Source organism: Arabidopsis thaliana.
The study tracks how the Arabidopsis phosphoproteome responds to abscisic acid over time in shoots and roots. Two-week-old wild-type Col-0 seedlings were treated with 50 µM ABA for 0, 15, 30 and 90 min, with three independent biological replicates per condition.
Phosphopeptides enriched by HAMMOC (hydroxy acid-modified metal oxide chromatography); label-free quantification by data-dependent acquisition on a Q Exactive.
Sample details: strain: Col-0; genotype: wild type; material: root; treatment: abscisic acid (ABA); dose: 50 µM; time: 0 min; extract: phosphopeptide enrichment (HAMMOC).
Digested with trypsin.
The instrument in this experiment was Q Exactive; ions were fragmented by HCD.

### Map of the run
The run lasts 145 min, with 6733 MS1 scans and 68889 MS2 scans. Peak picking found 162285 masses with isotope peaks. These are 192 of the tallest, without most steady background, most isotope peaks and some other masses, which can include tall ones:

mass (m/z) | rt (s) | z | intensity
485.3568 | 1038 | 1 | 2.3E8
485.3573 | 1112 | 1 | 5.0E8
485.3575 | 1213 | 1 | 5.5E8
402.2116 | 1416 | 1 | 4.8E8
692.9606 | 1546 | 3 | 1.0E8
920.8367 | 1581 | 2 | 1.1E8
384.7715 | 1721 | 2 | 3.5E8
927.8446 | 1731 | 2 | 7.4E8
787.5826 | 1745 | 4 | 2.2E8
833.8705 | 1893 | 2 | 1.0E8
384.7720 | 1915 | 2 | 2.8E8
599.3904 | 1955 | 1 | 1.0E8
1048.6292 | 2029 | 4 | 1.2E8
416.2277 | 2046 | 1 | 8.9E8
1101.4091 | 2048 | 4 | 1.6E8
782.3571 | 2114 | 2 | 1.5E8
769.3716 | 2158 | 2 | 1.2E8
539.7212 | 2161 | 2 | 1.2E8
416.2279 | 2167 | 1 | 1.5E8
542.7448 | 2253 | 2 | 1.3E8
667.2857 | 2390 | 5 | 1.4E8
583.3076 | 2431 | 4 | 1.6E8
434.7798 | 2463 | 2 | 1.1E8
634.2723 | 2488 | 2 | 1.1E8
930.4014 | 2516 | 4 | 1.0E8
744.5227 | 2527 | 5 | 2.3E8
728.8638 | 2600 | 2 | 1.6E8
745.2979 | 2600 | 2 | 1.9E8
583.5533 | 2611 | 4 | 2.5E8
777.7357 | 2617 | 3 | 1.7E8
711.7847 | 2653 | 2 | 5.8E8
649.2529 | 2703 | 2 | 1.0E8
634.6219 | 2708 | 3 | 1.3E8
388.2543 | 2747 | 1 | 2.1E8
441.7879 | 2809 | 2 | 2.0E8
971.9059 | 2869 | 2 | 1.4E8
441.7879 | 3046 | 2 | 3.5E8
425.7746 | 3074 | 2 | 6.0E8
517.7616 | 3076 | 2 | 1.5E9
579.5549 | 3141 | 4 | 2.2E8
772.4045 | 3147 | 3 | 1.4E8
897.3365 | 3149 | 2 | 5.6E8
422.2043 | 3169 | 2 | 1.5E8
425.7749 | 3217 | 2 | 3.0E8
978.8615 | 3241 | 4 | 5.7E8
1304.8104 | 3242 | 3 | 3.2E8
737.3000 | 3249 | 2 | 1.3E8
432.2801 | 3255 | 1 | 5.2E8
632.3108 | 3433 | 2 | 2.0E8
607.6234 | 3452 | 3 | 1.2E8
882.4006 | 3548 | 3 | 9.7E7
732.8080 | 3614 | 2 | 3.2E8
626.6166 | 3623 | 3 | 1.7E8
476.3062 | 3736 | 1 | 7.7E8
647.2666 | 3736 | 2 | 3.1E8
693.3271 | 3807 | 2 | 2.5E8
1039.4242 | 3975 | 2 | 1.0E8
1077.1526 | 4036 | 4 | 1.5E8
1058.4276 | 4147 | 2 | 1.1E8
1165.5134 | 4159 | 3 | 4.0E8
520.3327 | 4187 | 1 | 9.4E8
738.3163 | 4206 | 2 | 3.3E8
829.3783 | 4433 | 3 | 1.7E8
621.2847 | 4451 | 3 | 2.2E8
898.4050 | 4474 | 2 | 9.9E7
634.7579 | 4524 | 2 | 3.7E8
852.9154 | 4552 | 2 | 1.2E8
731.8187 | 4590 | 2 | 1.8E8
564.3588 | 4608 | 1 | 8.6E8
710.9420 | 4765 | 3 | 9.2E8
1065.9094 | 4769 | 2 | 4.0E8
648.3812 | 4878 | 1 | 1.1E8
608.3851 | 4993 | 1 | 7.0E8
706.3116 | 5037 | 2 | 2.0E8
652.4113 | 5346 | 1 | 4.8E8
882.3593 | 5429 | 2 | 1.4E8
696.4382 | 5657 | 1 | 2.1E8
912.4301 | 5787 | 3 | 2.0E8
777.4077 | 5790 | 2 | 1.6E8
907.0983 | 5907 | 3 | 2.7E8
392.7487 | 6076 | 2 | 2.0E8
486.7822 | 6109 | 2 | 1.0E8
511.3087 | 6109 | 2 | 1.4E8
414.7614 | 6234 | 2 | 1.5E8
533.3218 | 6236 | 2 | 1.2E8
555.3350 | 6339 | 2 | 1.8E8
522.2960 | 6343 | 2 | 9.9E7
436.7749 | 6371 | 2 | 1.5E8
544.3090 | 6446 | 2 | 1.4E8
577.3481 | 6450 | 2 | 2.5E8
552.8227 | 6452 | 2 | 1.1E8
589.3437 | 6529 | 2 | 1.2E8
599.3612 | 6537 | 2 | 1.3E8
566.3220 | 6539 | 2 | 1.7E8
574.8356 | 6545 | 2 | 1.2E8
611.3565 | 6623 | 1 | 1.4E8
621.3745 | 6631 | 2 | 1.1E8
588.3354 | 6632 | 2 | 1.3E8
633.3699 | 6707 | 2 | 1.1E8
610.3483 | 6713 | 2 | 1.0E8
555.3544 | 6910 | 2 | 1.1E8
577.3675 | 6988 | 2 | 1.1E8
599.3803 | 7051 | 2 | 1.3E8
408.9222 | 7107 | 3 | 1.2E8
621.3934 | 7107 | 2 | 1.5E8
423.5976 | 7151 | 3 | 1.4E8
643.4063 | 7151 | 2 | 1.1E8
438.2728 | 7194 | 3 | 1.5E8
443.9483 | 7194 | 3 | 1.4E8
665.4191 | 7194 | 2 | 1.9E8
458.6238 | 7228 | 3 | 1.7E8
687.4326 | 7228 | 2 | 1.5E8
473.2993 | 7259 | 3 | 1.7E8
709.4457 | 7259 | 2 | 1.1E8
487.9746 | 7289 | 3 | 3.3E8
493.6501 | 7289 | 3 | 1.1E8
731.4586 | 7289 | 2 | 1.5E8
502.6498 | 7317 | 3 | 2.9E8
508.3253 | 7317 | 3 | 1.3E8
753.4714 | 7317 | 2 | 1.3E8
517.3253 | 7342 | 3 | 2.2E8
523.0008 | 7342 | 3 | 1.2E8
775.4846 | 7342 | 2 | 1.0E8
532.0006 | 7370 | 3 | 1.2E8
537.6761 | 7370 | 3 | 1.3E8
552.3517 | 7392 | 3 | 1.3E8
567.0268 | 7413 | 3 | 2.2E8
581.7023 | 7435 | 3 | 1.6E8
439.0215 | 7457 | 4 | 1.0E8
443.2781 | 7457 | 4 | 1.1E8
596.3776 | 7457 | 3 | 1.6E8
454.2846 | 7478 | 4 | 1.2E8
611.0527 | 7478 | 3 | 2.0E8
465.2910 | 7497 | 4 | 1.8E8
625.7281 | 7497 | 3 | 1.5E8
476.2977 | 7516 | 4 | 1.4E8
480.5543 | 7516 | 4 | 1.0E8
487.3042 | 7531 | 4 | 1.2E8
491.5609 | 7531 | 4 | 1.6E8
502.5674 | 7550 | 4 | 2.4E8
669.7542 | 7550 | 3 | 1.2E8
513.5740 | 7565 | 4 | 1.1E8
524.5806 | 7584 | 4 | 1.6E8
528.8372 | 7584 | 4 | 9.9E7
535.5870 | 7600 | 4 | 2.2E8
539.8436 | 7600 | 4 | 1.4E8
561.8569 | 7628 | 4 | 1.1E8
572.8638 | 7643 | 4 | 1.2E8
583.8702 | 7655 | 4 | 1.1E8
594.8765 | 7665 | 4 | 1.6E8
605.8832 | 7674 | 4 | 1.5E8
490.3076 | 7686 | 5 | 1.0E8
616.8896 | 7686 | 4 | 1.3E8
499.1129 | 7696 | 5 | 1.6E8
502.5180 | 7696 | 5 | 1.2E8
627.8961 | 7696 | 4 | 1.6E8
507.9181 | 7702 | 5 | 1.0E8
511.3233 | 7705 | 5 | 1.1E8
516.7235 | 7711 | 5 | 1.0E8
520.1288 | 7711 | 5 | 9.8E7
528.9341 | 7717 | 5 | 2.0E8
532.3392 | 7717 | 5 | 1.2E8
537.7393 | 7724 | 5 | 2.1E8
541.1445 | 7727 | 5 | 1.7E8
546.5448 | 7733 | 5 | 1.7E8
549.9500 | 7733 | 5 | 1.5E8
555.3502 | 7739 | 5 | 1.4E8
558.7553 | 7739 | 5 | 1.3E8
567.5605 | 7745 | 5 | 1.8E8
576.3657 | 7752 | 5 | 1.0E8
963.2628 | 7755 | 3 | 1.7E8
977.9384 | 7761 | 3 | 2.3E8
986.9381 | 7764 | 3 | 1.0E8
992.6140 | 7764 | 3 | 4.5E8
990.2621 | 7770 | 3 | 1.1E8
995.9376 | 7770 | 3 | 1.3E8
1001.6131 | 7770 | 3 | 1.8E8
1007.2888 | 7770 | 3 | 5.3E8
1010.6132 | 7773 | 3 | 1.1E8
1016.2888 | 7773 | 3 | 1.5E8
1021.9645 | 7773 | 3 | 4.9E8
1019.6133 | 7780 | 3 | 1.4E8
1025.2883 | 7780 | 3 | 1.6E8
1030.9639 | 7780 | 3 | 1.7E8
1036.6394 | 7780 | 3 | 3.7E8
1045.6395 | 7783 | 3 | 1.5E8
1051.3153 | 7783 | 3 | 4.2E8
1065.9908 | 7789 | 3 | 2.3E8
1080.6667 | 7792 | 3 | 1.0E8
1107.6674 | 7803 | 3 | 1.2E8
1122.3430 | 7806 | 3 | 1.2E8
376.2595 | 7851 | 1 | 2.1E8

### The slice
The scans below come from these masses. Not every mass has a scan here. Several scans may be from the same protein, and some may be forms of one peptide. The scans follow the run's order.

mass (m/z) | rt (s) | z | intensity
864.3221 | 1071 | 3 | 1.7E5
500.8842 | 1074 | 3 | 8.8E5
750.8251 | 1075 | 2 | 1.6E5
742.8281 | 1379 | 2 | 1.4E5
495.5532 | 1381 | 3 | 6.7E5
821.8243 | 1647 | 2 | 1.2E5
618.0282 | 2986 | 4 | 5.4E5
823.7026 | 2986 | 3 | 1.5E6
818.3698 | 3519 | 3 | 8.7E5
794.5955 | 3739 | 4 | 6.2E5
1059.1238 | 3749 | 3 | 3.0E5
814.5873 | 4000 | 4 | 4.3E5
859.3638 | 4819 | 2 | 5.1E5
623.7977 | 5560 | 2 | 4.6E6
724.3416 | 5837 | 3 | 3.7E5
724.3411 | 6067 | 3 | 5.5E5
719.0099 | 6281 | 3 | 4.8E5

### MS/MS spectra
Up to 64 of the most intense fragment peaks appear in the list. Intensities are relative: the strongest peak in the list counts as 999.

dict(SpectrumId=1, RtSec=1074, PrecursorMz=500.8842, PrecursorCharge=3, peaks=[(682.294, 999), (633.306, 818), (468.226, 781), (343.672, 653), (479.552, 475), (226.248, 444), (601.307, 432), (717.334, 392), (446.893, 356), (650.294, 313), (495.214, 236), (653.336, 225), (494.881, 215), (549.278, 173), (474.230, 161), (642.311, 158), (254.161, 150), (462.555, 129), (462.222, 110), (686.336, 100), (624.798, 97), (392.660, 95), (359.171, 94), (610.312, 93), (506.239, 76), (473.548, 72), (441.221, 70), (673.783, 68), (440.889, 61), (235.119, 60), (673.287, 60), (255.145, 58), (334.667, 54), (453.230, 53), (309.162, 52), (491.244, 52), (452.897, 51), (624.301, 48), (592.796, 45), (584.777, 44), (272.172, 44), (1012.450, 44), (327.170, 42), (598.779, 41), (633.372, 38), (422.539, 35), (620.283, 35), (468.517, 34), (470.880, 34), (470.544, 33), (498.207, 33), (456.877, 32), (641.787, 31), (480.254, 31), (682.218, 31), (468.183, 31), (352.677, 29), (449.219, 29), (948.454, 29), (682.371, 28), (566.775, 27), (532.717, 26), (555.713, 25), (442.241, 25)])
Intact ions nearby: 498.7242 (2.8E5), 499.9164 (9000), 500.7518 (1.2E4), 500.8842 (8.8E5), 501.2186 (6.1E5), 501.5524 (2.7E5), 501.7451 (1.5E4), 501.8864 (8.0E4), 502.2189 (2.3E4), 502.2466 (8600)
Identified fragments: 272.172 y2 +PR | 506.239 y4 +SM(+15.99) | 620.283 y5 +N | 717.334 y6 +P | 359.171 y6++ | 555.713 y9++ +PES(+79.97) | 682.294 y11++ +PR | 235.119 b2 +HP | 309.162 b5++ +RPE | 392.660 b6++ +S(+79.97) | 498.207 b8++ +PN | 254.161 y2-H2O | 255.145 y2-NH3 | 442.241 y4-CH4SO | 653.336 y6-CH4SO | 327.170 y6-CH4SO++ | 1012.450 y9-H3PO4 | 584.777 y10-H3PO4++ | 633.306 y11-H3PO4++ | 650.294 y11-CH4SO++ | 673.287 y11-H2O++ | 673.783 y11-NH3++ | 686.336 b6-H3PO4 | 343.672 b6-H3PO4++ | 449.219 b8-H3PO4++ | 532.717 b9-H2O++ | 468.226 p-H3PO4+++ | 479.552 p-CH4SO+++ | 494.881 p-H2O+++ | 495.214 p-NH3+++ | 480.254 internal PRPE
Proposed sequence: HPRPES(+79.97)PNSM(+15.99)PR, very high, 99%

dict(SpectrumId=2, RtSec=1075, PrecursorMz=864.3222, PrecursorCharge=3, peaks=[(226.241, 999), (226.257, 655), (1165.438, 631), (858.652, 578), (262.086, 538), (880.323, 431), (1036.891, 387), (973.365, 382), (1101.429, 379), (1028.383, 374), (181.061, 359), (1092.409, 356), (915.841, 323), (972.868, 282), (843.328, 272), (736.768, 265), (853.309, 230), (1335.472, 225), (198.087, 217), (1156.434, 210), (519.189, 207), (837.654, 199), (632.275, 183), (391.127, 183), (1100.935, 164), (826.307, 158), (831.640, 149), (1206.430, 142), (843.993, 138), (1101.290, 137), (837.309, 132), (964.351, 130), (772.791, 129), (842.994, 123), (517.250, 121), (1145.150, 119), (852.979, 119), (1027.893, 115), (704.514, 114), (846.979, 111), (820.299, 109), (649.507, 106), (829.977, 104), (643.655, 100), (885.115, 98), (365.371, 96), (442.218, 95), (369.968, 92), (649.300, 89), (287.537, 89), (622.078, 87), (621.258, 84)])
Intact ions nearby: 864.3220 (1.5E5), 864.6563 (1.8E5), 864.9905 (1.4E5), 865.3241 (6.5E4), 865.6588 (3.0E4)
Identified fragments: 517.250 y4 | 632.275 y5 +D | 1206.430 y10 | 1335.472 y11 +E | 736.768 y12++ +H | 880.323 y15++ +SEA | 915.841 y16++ +A | 972.868 y17++ +N | 1036.891 y18++ +Q | 1100.935 y19++ +Q | 1165.438 y20++ +E | 826.307 y21+++ +M(+15.99) | 262.086 b2 +NM(+15.99) | 391.127 b3 +E | 519.189 b4 +Q | 843.328 y7-H2O | 964.351 y17-NH3++ | 1027.893 y18-H2O++ | 1028.383 y18-NH3++ | 1092.409 y19-NH3++ | 1156.434 y20-H2O++ | 198.087 b2-CH4SO | 1101.429 b10-H2O | 842.994 p-CH4SO+++ | 858.652 p-NH3+++ | 973.365 y17++ 13C
Proposed sequence: NM(+15.99)EQQNASEAHEDDDNDDNNNR, very high, 99%

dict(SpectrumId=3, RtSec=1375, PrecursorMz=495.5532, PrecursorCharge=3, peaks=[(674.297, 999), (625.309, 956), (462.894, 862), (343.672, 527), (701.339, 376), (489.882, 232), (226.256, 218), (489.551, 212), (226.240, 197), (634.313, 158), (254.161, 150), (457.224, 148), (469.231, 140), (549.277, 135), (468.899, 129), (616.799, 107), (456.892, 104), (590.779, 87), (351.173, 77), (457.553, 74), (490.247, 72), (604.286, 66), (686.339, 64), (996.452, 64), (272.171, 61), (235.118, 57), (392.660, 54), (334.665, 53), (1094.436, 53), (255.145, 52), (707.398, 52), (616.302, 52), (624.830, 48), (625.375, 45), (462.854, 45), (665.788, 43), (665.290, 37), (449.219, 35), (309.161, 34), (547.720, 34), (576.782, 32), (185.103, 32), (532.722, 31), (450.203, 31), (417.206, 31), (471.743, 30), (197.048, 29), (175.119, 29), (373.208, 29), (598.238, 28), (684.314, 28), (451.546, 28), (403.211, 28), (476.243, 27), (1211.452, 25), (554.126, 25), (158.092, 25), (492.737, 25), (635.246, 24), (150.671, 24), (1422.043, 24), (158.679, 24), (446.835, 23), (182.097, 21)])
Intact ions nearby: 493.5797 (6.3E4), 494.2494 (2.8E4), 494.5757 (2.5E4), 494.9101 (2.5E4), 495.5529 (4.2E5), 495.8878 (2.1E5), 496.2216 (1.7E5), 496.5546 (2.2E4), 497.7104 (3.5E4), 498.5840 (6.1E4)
Compared with scan 1, the neutral mass is about 15.99 Da lighter. Shared peaks include scan 1's b2, b5++, b6++ and y2. Shifted by that mass, divided by the ion's charge: that scan's y4 to 490.247, y5 to 604.286, y6 to 701.339, y6++ to 351.173, y9++ to 547.720.
Identified fragments: 175.119 y1 +R | 272.171 y2 +P | 403.211 y3 +M | 490.247 y4 +S | 604.286 y5 +N | 701.339 y6 +P | 351.173 y6++ | 1094.436 y9 +PES(+79.97) | 547.720 y9++ | 674.297 y11++ +PR | 235.118 b2 +HP | 309.161 b5++ +RPE | 392.660 b6++ +S(+79.97) | 158.092 y1-NH3 | 254.161 y2-H2O | 255.145 y2-NH3 | 684.314 y6-NH3 | 450.203 y8-H3PO4++ | 996.452 y9-H3PO4 | 576.782 y10-H3PO4++ | 625.309 y11-H3PO4++ | 665.290 y11-H2O++ | 665.788 y11-NH3++ | 373.208 b3-H2O | 686.339 b6-H3PO4 | 343.672 b6-H3PO4++ | 449.219 b8-H3PO4++ | 492.737 b9-H3PO4++ | 532.722 b9-H2O++ | 598.238 b10-H2O++ | 462.894 p-H3PO4+++ | 489.551 p-H2O+++ | 489.882 p-NH3+++
Proposed sequence: HPRPES(+79.97)PNSMPR, very high, 99%

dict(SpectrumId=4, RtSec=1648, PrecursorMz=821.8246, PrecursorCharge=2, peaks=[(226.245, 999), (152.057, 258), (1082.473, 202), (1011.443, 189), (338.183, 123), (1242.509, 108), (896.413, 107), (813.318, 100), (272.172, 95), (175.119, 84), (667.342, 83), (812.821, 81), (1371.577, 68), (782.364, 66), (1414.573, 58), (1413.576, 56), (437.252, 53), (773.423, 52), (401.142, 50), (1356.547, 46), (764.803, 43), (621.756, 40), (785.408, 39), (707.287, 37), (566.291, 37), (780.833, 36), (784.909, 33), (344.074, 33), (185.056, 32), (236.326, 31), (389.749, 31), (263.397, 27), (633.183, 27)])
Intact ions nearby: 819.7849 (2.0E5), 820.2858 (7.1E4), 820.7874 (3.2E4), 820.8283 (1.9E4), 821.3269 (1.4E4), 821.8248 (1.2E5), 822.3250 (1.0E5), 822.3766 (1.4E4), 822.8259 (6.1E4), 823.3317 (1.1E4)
Identified fragments: 175.119 y1 +R | 338.183 y2 +Y | 437.252 y3 +V | 566.291 y4 +E | 667.342 y5 +T | 782.364 y6 +D | 896.413 y7 +N | 1011.443 y8 +D | 1082.473 y9 +A | 1242.509 y10 +C(+57.02) | 621.756 y10++ | 1356.547 y11 +N | 1413.576 y12 +G | 707.287 y12++ | 764.803 y13++ +N(+0.98) | 401.142 b4 | 812.821 p-H2O++ | 813.318 p-NH3++ | 1414.573 y12 13C
Proposed sequence: NN(+0.98)GNC(+57.02)ADNDTEVYR, moderate, 75%; or N(+0.98)NGNC(+57.02)ADNDTEVYR, very low, 15%

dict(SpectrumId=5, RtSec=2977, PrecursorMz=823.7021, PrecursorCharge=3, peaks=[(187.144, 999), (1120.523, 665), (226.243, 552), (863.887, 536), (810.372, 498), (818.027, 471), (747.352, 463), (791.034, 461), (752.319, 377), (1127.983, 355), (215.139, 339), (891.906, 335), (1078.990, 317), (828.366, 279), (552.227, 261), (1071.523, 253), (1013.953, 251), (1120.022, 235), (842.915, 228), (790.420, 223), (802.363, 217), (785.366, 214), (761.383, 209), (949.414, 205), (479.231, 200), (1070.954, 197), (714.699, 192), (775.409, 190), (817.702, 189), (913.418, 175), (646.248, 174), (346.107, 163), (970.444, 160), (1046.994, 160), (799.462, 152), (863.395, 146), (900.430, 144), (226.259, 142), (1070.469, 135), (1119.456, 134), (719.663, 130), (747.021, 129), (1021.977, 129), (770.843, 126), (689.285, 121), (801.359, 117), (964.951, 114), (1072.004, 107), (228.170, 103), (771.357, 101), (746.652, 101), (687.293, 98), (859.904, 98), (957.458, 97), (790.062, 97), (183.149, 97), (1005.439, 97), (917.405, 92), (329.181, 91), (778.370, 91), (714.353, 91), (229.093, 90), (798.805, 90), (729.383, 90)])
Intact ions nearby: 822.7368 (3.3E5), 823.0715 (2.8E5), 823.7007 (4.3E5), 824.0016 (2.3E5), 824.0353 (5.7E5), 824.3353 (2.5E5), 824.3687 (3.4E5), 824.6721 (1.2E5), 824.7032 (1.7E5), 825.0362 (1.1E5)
Identified fragments: 957.458 y8 | 479.231 y8++ | 810.372 y13++ | 891.906 y14++ +Y | 949.414 y15++ +D | 1013.953 y16++ +E | 1070.954 y17++ +N | 1127.983 y18++ +N | 752.319 y18+++ | 215.139 b2 +TL | 329.181 b3 +N | 687.293 b6 +NED | 917.405 b15++ | 761.383 y13-H3PO4++ | 778.370 y13-CH4SO++ | 801.359 y13-H2O++ | 842.915 y14-H3PO4++ | 859.904 y14-CH4SO++ | 900.430 y15-H3PO4++ | 964.951 y16-H3PO4++ | 1005.439 y16-NH3++ | 1021.977 y17-H3PO4++ | 1078.990 y18-H3PO4++ | 1119.456 y18-NH3++ | 187.144 a2 | 791.034 p-H3PO4+++ | 802.363 p-CH4SO+++ | 817.702 p-H2O+++ | 818.027 p-NH3+++ | 229.093 internal NN
Proposed sequence: TLNNEDYPLERS(+79.97)PSHVTNM(+15.99)R, high, 90%

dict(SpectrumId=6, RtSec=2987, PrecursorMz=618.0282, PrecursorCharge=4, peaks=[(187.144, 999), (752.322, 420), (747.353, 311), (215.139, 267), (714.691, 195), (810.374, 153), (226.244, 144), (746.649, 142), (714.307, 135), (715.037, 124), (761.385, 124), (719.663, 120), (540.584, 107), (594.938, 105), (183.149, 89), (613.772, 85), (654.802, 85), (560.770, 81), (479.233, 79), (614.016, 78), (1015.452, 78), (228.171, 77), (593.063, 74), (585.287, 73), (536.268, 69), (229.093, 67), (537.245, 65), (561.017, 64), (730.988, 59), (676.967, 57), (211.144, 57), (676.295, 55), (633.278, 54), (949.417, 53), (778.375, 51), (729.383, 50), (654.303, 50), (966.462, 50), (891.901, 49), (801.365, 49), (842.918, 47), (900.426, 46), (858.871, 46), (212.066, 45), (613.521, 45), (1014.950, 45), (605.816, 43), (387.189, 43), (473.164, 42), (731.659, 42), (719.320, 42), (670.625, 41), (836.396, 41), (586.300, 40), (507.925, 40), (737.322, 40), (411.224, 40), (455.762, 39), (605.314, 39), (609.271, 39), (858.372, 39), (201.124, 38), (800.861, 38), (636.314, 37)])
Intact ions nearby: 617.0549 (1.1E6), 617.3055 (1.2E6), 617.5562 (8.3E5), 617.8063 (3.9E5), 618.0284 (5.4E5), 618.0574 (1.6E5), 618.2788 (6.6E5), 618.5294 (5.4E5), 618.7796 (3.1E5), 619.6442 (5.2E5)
The same neutral mass as scan 5, at another charge and at about the same time. Recurring here: that scan's b2, y8++, y13++, y14++, y15++ and y18+++.
Identified fragments: 537.245 y4 | 636.314 y5 +V | 387.189 y6++ +H | 479.233 y8++ +PS | 810.374 y13++ | 540.584 y13+++ | 891.901 y14++ +Y | 594.938 y14+++ | 949.417 y15++ +D | 633.278 y15+++ | 676.295 y16+++ +E | 714.307 y17+++ +N | 752.322 y18+++ +N | 215.139 b2 +TL | 761.385 y13-H3PO4++ | 778.375 y13-CH4SO++ | 801.365 y13-H2O++ | 842.918 y14-H3PO4++ | 900.426 y15-H3PO4++ | 187.144 a2 | 613.521 p-H2O++++ | 613.772 p-NH3++++ | 183.149 internal PL-CO | 201.124 internal VT | 211.144 internal PL | 229.093 internal NN | 473.164 internal NNED
Proposed sequence: TLNNEDYPLERS(+79.97)PSHVTNM(+15.99)R, high, 95%

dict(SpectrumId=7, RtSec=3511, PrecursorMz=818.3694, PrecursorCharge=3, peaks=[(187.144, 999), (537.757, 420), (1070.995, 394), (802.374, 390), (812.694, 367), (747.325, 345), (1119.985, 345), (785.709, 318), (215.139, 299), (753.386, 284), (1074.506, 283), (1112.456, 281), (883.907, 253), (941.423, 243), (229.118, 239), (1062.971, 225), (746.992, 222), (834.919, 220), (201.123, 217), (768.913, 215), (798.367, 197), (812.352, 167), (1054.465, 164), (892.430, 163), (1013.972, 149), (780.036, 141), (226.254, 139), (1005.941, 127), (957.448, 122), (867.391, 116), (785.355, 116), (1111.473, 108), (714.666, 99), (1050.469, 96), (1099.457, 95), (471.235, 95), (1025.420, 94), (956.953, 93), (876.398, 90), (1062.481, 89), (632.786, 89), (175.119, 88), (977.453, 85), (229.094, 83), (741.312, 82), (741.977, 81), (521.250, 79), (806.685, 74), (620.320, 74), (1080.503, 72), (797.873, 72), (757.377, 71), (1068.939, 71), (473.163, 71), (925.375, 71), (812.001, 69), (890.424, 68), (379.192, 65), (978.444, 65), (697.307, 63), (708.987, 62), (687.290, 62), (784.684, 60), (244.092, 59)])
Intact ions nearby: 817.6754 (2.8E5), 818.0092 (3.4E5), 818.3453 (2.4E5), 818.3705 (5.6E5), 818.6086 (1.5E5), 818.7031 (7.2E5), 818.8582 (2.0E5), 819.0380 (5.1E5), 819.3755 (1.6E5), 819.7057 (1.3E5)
Relative to scan 6, this peptide measures about 16.00 Da lighter. Recurring here: scan 6's b2. Shifted by that mass, divided by the ion's charge: that scan's y4 to 521.250, y5 to 620.320, y6++ to 379.192, y8++ to 471.235, y13++ to 802.374.
Identified fragments: 175.119 y1 +R | 521.250 y4 +TNM | 620.320 y5 +V | 757.377 y6 +H | 379.192 y6++ | 471.235 y8++ +PS | 632.786 y10++ +RS(+79.97) | 697.307 y11++ +E | 802.374 y13++ +PL | 883.907 y14++ +Y | 941.423 y15++ +D | 1005.941 y16++ +E | 1062.971 y17++ +N | 1119.985 y18++ +N | 746.992 y18+++ | 784.684 y19+++ +L | 215.139 b2 +TL | 687.290 b6 | 753.386 y13-H3PO4++ | 834.919 y14-H3PO4++ | 892.430 y15-H3PO4++ | 956.953 y16-H3PO4++ | 1013.972 y17-H3PO4++ | 1070.995 y18-H3PO4++ | 1111.473 y18-NH3++ | 187.144 a2 | 785.709 p-H3PO4+++ | 812.694 p-NH3+++ | 201.123 internal VT | 229.094 internal NN | 244.092 internal NE | 473.163 internal NNED | 747.325 y18+++ 13C | 957.448 y16-H3PO4++ 13C
Proposed sequence: TLNNEDYPLERS(+79.97)PSHVTNMR, high, 95%

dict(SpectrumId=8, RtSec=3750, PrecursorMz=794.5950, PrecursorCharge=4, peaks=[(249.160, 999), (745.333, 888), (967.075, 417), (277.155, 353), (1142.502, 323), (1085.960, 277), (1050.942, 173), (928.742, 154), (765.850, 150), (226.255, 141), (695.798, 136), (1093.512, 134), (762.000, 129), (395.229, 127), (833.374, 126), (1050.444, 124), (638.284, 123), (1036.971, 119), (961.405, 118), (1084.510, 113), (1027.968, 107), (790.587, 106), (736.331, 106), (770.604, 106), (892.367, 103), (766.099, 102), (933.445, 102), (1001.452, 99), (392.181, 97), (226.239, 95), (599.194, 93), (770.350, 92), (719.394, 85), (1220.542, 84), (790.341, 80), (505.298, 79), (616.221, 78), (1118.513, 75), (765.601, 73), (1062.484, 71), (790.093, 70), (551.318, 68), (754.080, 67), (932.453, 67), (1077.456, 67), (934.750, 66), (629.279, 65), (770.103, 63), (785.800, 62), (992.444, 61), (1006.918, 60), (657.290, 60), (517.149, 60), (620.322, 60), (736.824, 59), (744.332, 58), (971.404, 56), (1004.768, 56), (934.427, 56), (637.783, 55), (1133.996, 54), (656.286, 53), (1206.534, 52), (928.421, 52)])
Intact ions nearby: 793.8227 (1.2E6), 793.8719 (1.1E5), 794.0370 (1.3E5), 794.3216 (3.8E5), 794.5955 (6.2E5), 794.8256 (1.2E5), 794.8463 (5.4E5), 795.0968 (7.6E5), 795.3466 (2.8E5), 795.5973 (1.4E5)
Identified fragments: 505.298 y4 | 620.322 y5 +D | 719.394 y6 +V | 637.783 y11++ | 971.404 y17++ | 1006.918 y18++ +A | 1050.444 y19++ +S | 1085.960 y20++ +A | 1142.502 y21++ +I | 762.000 y21+++ | 1220.542 y23++ +GV | 967.075 y27+++ | 1004.768 y28+++ +L | 277.155 b2 +YL | 392.181 b3 +D | 892.367 b8 | 1001.452 y19-H3PO4++ | 1036.971 y20-H3PO4++ | 1077.456 y20-NH3++ | 1093.512 y21-H3PO4++ | 1133.996 y21-NH3++ | 249.160 a2 | 770.103 p-H3PO4++++ | 790.093 p-H2O++++ | 790.341 p-NH3++++ | 770.350 p-H3PO4++++ 13C | 770.604 p-H3PO4++++ 13C2 | 790.587 p-NH3++++ 13C | 1050.942 y19++ 13C
Proposed sequence: YLDDDNGVIASADAHQESDSSS(+79.97)VVDKTEK, very low, 30%; or YLDDDNGVIASADAHQESDSS(+79.97)SVVDKTEK, very low, 25%; or YLDDDNGVIASADAHQESDS(+79.97)SSVVDKTEK, very low, 20%; or YLDDDNGVIASADAHQES(+79.97)DSSSVVDKTEK, very low, 15%
The fragments leave the site open.

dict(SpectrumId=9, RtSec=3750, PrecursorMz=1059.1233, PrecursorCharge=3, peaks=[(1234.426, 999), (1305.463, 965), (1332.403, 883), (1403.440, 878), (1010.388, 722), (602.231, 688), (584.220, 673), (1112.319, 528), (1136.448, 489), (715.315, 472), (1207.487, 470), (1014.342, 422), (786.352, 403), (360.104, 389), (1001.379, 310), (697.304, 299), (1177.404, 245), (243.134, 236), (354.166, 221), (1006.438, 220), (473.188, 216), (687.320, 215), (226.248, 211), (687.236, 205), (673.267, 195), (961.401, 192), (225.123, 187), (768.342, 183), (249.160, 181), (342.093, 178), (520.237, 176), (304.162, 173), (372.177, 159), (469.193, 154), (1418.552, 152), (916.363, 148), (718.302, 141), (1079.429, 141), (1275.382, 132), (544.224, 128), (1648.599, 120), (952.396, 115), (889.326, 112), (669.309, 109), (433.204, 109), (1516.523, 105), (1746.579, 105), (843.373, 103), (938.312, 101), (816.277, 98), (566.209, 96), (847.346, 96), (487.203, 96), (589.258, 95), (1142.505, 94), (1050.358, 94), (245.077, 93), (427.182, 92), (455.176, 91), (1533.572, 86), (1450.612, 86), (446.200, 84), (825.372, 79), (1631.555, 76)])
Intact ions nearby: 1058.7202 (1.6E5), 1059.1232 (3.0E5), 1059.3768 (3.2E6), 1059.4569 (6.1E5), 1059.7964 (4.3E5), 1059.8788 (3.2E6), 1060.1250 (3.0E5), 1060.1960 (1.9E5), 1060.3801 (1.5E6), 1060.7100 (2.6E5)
Identified fragments: 1142.505 y21++ | 843.373 b16++ | 1450.612 b27++ | 249.160 a2
Proposed sequence: YLDDDNGVIASADAHQES(+79.97)DSSSVVDKTEK, very low, 20%; or YLDDDNGVIASADAHQESDSSS(+79.97)VVDKTEK, very low, 10%; or YLDDDNGVIASADAHQESDS(+79.97)SSVVDKTEK, very low, 10%; or YLDDDNGVIASADAHQESDSS(+79.97)SVVDKTEK, very low, 10%
The fragments leave the site open.

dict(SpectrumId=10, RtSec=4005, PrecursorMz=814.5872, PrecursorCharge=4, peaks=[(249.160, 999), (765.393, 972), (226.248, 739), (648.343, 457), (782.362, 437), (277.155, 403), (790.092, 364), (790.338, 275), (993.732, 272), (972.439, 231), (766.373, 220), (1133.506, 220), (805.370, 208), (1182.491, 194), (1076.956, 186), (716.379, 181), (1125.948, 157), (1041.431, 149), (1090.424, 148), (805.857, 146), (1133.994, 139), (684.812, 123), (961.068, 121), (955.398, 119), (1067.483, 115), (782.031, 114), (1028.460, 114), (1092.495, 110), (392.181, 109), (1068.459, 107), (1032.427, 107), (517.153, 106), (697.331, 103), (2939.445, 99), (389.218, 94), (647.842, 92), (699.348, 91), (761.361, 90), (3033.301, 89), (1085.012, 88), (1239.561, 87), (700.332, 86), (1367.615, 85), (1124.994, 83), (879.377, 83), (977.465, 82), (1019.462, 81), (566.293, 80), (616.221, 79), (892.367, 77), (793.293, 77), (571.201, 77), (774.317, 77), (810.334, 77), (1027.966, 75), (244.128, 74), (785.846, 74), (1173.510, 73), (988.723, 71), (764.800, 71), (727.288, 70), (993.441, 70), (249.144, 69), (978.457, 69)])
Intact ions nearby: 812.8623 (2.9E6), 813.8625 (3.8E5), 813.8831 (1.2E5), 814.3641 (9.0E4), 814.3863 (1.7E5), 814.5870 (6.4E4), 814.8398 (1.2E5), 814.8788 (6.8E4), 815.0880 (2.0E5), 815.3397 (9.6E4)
Identified fragments: 1090.424 y19++ | 727.288 y19+++ | 1125.948 y20++ +A | 1182.491 y21++ +I | 955.398 y26+++ | 993.732 y27+++ +D | 277.155 b2 +YL | 392.181 b3 +D | 793.293 b7 | 892.367 b8 +V | 1041.431 y19-H3PO4++ | 1076.956 y20-H3PO4++ | 1133.506 y21-H3PO4++ | 249.160 a2 | 790.092 p-H3PO4++++ | 810.334 p-NH3++++ | 790.338 p-H3PO4++++ 13C
Proposed sequence: YLDDDNGVIASADAHQES(+79.97)DSSSVVDKT(+79.97)EK, very low, 5%; or YLDDDNGVIASADAHQES(+79.97)DSSS(+79.97)VVDKTEK, very low, 5%; or YLDDDNGVIASADAHQESDSSS(+79.97)VVDKT(+79.97)EK, very low, 5%; or YLDDDNGVIASADAHQESDS(+79.97)SSVVDKT(+79.97)EK, very low, 5%
The fragments leave the site open.

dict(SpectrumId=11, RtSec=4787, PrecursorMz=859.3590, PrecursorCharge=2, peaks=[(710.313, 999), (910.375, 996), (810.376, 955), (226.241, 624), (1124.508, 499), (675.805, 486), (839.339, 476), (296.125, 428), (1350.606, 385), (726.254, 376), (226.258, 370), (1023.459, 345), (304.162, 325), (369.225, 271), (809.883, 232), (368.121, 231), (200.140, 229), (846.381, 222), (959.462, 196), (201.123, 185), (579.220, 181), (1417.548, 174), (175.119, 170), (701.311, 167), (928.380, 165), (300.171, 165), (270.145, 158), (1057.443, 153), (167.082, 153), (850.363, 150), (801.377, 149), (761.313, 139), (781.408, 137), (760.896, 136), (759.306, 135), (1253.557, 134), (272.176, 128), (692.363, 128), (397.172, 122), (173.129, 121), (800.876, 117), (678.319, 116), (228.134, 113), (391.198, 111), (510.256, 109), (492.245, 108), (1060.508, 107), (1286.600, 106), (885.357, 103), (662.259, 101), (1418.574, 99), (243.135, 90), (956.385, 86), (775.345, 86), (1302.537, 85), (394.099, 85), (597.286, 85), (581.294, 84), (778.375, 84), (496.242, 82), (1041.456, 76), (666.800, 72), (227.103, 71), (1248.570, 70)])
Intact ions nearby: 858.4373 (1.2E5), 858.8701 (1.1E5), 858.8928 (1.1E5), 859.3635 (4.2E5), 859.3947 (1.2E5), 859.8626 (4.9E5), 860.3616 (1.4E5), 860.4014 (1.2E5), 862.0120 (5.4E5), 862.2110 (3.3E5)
Identified fragments: 175.119 y1 +R | 304.162 y2 +E | 579.220 y4 +C(+57.02)D | 726.254 y5 +M(+15.99) | 839.339 y6 +L | 910.375 y7 +A | 1023.459 y8 +L | 1124.508 y9 +T | 1253.557 y10 +E | 1350.606 y11 +P | 675.805 y11++ | 759.306 y12++ +S(+79.97) | 201.123 b2 +SL | 368.121 b3 +S(+79.97) | 662.259 y5-CH4SO | 775.345 y6-CH4SO | 846.381 y7-CH4SO | 959.462 y8-CH4SO | 1060.508 y9-CH4SO | 1286.600 y11-CH4SO | 666.800 y11-H2O++ | 710.313 y12-H3PO4++ | 270.145 b3-H3PO4 | 496.242 b5-H3PO4 | 597.286 b6-H3PO4 | 781.408 b8-H3PO4 | 173.129 a2 | 810.376 p-H3PO4++ | 850.363 p-H2O++ | 227.103 internal PE | 394.099 internal S(+79.97)PE
Proposed sequence: SLS(+79.97)PETLALM(+15.99)C(+57.02)DER, very high, 99%

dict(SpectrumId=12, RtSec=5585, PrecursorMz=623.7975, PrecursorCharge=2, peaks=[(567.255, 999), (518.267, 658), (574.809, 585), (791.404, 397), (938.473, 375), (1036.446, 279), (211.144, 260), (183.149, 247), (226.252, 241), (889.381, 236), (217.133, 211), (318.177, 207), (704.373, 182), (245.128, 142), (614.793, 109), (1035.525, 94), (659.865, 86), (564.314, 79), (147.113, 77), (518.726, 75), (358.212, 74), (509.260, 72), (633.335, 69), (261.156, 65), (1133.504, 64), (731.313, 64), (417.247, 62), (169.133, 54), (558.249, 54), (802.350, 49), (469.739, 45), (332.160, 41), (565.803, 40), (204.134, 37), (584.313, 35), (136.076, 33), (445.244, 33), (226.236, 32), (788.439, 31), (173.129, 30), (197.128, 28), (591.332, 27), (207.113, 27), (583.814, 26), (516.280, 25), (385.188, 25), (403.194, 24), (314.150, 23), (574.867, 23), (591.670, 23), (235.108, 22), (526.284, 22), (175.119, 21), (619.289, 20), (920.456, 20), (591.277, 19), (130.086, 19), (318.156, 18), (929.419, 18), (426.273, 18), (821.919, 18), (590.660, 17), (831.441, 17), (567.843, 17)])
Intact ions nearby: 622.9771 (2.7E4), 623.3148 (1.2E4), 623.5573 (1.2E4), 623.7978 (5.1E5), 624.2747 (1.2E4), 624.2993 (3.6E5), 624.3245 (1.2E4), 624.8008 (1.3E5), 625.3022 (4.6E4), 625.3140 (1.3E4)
Identified fragments: 147.113 y1 +K | 204.134 y2 +G | 261.156 y3 +G | 318.177 y4 +G | 417.247 y5 +V | 564.314 y6 +F | 731.313 y7 +S(+79.97) | 802.350 y8 +A | 889.381 y9 +S | 1036.446 y10 +F | 518.726 y10++ | 1133.504 y11 +P | 567.255 y11++ | 211.144 b2 +LP | 358.212 b3 +F | 445.244 b4 +S | 516.280 b5 +A | 929.419 b8 +S(+79.97)FV | 130.086 y1-NH3 | 633.335 y7-H3PO4 | 704.373 y8-H3PO4 | 791.404 y9-H3PO4 | 938.473 y10-H3PO4 | 469.739 y10-H3PO4++ | 1035.525 y11-H3PO4 | 518.267 y11-H3PO4++ | 558.249 y11-H2O++ | 831.441 b8-H3PO4 | 183.149 a2 | 574.809 p-H3PO4++ | 614.793 p-H2O++ | 207.113 internal FS-CO | 217.133 internal PF-CO | 235.108 internal FS | 245.128 internal PF | 314.150 internal PFS-H2O | 332.160 internal PFS
Proposed sequence: LPFSAS(+79.97)FVGGGK, very high, 99%

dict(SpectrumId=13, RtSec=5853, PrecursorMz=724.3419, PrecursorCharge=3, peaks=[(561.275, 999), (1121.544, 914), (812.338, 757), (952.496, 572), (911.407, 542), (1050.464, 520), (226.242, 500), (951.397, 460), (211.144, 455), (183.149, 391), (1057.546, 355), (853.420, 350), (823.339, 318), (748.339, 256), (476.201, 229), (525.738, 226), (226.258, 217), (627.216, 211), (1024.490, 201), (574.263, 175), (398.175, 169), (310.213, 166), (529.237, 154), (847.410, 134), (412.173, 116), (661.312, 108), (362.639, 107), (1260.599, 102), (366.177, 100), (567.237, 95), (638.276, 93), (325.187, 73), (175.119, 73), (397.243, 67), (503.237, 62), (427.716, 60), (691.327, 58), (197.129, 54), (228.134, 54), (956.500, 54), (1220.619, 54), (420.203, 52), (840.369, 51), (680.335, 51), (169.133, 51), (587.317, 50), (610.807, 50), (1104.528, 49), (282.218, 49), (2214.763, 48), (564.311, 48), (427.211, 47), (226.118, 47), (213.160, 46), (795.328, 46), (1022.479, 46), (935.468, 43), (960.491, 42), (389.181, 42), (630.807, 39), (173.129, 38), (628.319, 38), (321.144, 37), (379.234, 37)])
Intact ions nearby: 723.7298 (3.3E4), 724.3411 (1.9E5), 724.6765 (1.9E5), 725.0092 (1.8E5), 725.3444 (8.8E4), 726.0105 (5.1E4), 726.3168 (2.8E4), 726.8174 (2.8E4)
Identified fragments: 175.119 y1 +R | 420.203 y3 +MN | 567.237 y4 +M(+15.99) | 638.276 y5 +A | 812.338 y7 +SS | 911.407 y8 +V | 1024.490 y9 +L | 1121.544 y10 +P | 561.275 y10++ | 1220.619 y11 +V | 610.807 y11++ | 389.181 b3 +YPQ | 627.216 b5 +S(+79.97)A | 823.339 b7 +PV | 951.397 b8 +Q | 1050.464 b9 +V | 1260.599 b11 +PL | 503.237 y4-CH4SO | 661.312 y6-CH4SO | 748.339 y7-CH4SO | 847.410 y8-CH4SO | 960.491 y9-CH4SO | 1057.546 y10-CH4SO | 529.237 b5-H3PO4 | 853.420 b8-H3PO4 | 952.496 b9-H3PO4 | 169.133 internal PV-CO | 183.149 internal PL-CO | 197.129 internal PV | 211.144 internal PL | 213.160 internal LV | 226.118 internal PQ | 228.134 internal VQ | 310.213 internal VPL | 325.187 internal PVQ | 397.243 internal PLVS
Proposed sequence: YPQS(+79.97)APVQVPLVSSAM(+15.99)MNR, low, 55%; or PYQS(+79.97)APVQVPLVSSAM(+15.99)MNR, low, 40%
Two adjacent residues could be the other way round.

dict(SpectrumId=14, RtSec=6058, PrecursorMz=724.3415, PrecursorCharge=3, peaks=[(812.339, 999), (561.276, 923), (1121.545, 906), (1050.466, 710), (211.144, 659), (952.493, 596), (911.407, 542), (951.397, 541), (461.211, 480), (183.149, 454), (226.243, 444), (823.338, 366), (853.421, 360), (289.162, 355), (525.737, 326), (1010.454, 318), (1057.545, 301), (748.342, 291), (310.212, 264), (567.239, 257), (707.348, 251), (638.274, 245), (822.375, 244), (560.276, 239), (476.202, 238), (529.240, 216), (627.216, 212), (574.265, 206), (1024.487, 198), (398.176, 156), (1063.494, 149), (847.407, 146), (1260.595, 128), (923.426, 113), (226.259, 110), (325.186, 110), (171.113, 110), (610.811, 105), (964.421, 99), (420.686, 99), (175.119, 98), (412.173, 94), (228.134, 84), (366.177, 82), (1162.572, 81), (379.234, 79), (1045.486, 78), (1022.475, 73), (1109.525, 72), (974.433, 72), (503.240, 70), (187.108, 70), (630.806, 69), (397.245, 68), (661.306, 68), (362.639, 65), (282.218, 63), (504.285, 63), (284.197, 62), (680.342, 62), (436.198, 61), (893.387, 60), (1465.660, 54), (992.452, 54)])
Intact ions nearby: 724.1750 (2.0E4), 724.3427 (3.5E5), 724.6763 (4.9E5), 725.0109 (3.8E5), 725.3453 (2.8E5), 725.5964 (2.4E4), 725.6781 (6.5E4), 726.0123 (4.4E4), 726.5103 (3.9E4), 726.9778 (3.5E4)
Identified fragments: 175.119 y1 +R | 289.162 y2 +N | 436.198 y3 +M(+15.99) | 567.239 y4 +M | 638.274 y5 +A | 812.339 y7 +SS | 911.407 y8 +V | 1024.487 y9 +L | 1121.545 y10 +P | 561.276 y10++ | 610.811 y11++ +V | 627.216 b5 | 823.338 b7 +PV | 951.397 b8 +Q | 1050.466 b9 +V | 1260.595 b11 +PL | 503.240 y4-CH4SO | 661.306 y6-CH4SO | 748.342 y7-CH4SO | 847.407 y8-CH4SO | 1057.545 y10-CH4SO | 1022.475 a9 | 183.149 internal PL-CO | 187.108 internal VS | 211.144 internal PL | 228.134 internal VQ | 310.212 internal VPL | 325.186 internal PVQ | 397.245 internal PLVS
Proposed sequence: Y(+79.97)PQSAPVQVPLVSSAMM(+15.99)NR, low, 60%; or YPQS(+79.97)APVQVPLVSSAMM(+15.99)NR, very low, 30%; or Y(+79.97)PQSAPVQVPLVSSAM(+15.99)MNR, very low, 5%
The fragments leave the site open.
Likely also present: GILGYTEDDVVSTDFVGDNR, charge 3, m/z 724.68; its peaks: 171.113 b2 | 284.197 b3 | 461.211 y4 | 504.285 b5 | 560.276 y5 | 707.348 y6 | 822.375 y7 | 923.426 y8 | 964.421 b9 | 1010.454 y9 | 1063.494 b10 | 1109.525 y10 | 1465.660 b14

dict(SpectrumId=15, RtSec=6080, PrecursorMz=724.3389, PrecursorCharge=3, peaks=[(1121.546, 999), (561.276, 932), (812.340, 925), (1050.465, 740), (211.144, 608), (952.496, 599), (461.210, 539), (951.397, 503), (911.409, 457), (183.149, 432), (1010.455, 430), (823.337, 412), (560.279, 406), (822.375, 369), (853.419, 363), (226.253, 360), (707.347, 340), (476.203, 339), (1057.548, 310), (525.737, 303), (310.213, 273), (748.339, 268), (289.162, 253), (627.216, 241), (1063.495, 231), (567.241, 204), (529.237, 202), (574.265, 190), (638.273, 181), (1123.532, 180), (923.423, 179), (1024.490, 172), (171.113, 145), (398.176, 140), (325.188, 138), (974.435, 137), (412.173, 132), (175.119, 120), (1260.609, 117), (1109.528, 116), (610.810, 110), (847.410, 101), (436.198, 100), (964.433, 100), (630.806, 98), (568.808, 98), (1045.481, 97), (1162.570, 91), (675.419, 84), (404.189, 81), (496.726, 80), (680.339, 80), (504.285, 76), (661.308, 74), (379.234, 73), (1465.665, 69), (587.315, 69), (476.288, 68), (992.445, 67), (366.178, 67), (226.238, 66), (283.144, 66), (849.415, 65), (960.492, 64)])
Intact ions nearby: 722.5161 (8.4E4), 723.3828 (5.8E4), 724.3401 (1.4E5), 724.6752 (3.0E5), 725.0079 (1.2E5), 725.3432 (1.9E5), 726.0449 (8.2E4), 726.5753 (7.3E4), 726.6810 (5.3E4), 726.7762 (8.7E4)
Identified fragments: 175.119 y1 +R | 289.162 y2 +N | 436.198 y3 +M(+15.99) | 567.241 y4 +M | 638.273 y5 +A | 812.340 y7 +SS | 911.409 y8 +V | 1024.490 y9 +L | 1121.546 y10 +P | 561.276 y10++ | 610.810 y11++ +V | 627.216 b5 | 823.337 b7 +PV | 951.397 b8 +Q | 1050.465 b9 +V | 1260.609 b11 +PL | 661.308 y6-CH4SO | 748.339 y7-CH4SO | 847.410 y8-CH4SO | 960.492 y9-CH4SO | 1057.548 y10-CH4SO | 183.149 internal PL-CO | 211.144 internal PL | 310.213 internal VPL | 325.188 internal PVQ
Proposed sequence: Y(+79.97)PQSAPVQVPLVSSAMM(+15.99)NR, moderate, 75%; or YPQS(+79.97)APVQVPLVSSAMM(+15.99)NR, very low, 15%; or Y(+79.97)PQSAPVQVPLVSSAM(+15.99)MNR, very low, 10%
The fragments leave the site open.

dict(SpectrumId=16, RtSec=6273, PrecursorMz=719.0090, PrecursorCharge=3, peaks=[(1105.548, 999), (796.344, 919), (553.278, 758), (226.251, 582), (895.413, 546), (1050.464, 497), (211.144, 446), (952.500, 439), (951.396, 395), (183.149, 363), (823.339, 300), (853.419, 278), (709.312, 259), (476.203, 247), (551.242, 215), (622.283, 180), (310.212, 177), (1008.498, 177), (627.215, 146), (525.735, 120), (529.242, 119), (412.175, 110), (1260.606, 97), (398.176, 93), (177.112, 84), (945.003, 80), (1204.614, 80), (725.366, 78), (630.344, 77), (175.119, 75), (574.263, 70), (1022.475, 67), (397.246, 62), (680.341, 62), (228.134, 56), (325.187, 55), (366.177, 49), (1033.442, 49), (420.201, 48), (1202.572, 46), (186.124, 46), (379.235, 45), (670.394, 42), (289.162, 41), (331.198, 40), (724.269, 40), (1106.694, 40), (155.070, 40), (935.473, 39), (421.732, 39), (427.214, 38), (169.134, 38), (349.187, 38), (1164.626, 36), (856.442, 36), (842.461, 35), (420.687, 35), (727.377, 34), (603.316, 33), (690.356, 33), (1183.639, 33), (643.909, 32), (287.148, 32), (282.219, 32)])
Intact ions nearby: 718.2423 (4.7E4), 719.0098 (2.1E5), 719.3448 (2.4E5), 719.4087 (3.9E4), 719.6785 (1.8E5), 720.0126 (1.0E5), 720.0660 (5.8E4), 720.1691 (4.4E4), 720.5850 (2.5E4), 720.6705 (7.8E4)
Identified fragments: 175.119 y1 +R | 289.162 y2 +N | 420.201 y3 +M | 551.242 y4 +M | 622.283 y5 +A | 709.312 y6 +S | 796.344 y7 +S | 895.413 y8 +V | 1008.498 y9 +L | 1105.548 y10 +P | 553.278 y10++ | 1204.614 y11 +V | 627.215 b5 | 724.269 b6 +P | 823.339 b7 +V | 951.396 b8 +Q | 1050.464 b9 +V | 1260.606 b11 +PL | 529.242 b5-H3PO4 | 725.366 b7-H3PO4 | 853.419 b8-H3PO4 | 1033.442 b9-NH3 | 1022.475 a9 | 183.149 internal PL-CO | 211.144 internal PL | 228.134 internal VQ | 310.212 internal VPL | 325.187 internal PVQ | 397.246 internal PLVS
Proposed sequence: YPQS(+79.97)APVQVPLVSSAMMNR, high, 95%

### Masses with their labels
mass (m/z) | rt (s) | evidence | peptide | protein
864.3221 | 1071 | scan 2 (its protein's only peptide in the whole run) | NM(+15.99)EQQNASEAHEDDDNDDNNNR | RING1A (rests on one peptide)
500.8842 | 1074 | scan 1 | HPRPES(+79.97)PNSM(+15.99)PR | TCX6
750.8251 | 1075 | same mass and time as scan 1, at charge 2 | HPRPES(+79.97)PNSM(+15.99)PR | TCX6
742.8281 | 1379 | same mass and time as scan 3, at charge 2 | HPRPES(+79.97)PNSMPR | TCX6
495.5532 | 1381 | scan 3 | HPRPES(+79.97)PNSMPR | TCX6
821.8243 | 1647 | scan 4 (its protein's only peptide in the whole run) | NN(+0.98)GNC(+57.02)ADNDTEVYR (uncertain) | RING1A (rests on one peptide)
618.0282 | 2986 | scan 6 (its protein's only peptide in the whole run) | TLNNEDYPLERS(+79.97)PSHVTNM(+15.99)R | CML22 (rests on one peptide)
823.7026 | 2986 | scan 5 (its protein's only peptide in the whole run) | TLNNEDYPLERS(+79.97)PSHVTNM(+15.99)R | CML22 (rests on one peptide)
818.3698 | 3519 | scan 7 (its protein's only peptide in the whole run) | TLNNEDYPLERS(+79.97)PSHVTNMR | CML22 (rests on one peptide)
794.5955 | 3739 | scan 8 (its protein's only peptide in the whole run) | YLDDDNGVIASADAHQESDSSS(+79.97)VVDKTEK (site uncertain) | MHK10.4 (rests on one peptide)
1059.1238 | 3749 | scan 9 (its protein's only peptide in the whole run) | YLDDDNGVIASADAHQES(+79.97)DSSSVVDKTEK (only a guess) | MHK10.4, if the peptide is right (rests on one peptide)
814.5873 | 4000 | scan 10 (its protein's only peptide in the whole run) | YLDDDNGVIASADAHQES(+79.97)DSSSVVDKT(+79.97)EK (only a guess) | MHK10.4, if the peptide is right (rests on one peptide)
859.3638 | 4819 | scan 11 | SLS(+79.97)PETLALM(+15.99)C(+57.02)DER | TCX6
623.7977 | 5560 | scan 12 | LPFSAS(+79.97)FVGGGK | S40-7
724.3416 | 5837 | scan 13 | YPQS(+79.97)APVQVPLVSSAM(+15.99)MNR (uncertain) | S40-7, if the peptide is right
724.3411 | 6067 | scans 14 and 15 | Y(+79.97)PQSAPVQVPLVSSAMM(+15.99)NR (site uncertain) | S40-7
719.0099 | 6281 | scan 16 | YPQS(+79.97)APVQVPLVSSAMMNR | S40-7

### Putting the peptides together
- Scans 1, 3 and 11: 2 peptides of Protein tesmin/TSO1-like CXC 6 (TCX6, Q9SL70). These scans cover residues 94-105 and 409-422 of its 571 residues.
- Scans 2 and 4: 2 peptides of Putative E3 ubiquitin-protein ligase RING1a (RING1A, Q9FKW0). These scans cover residues 269-290 and 330-343 of its 522 residues.
- Scans 12, 14, 15 and 16: 2 peptides of Protein S40-7 (S40-7, Q9LKA1). These scans cover residues 142-172 of its 243 residues. Scan 13 may belong here too.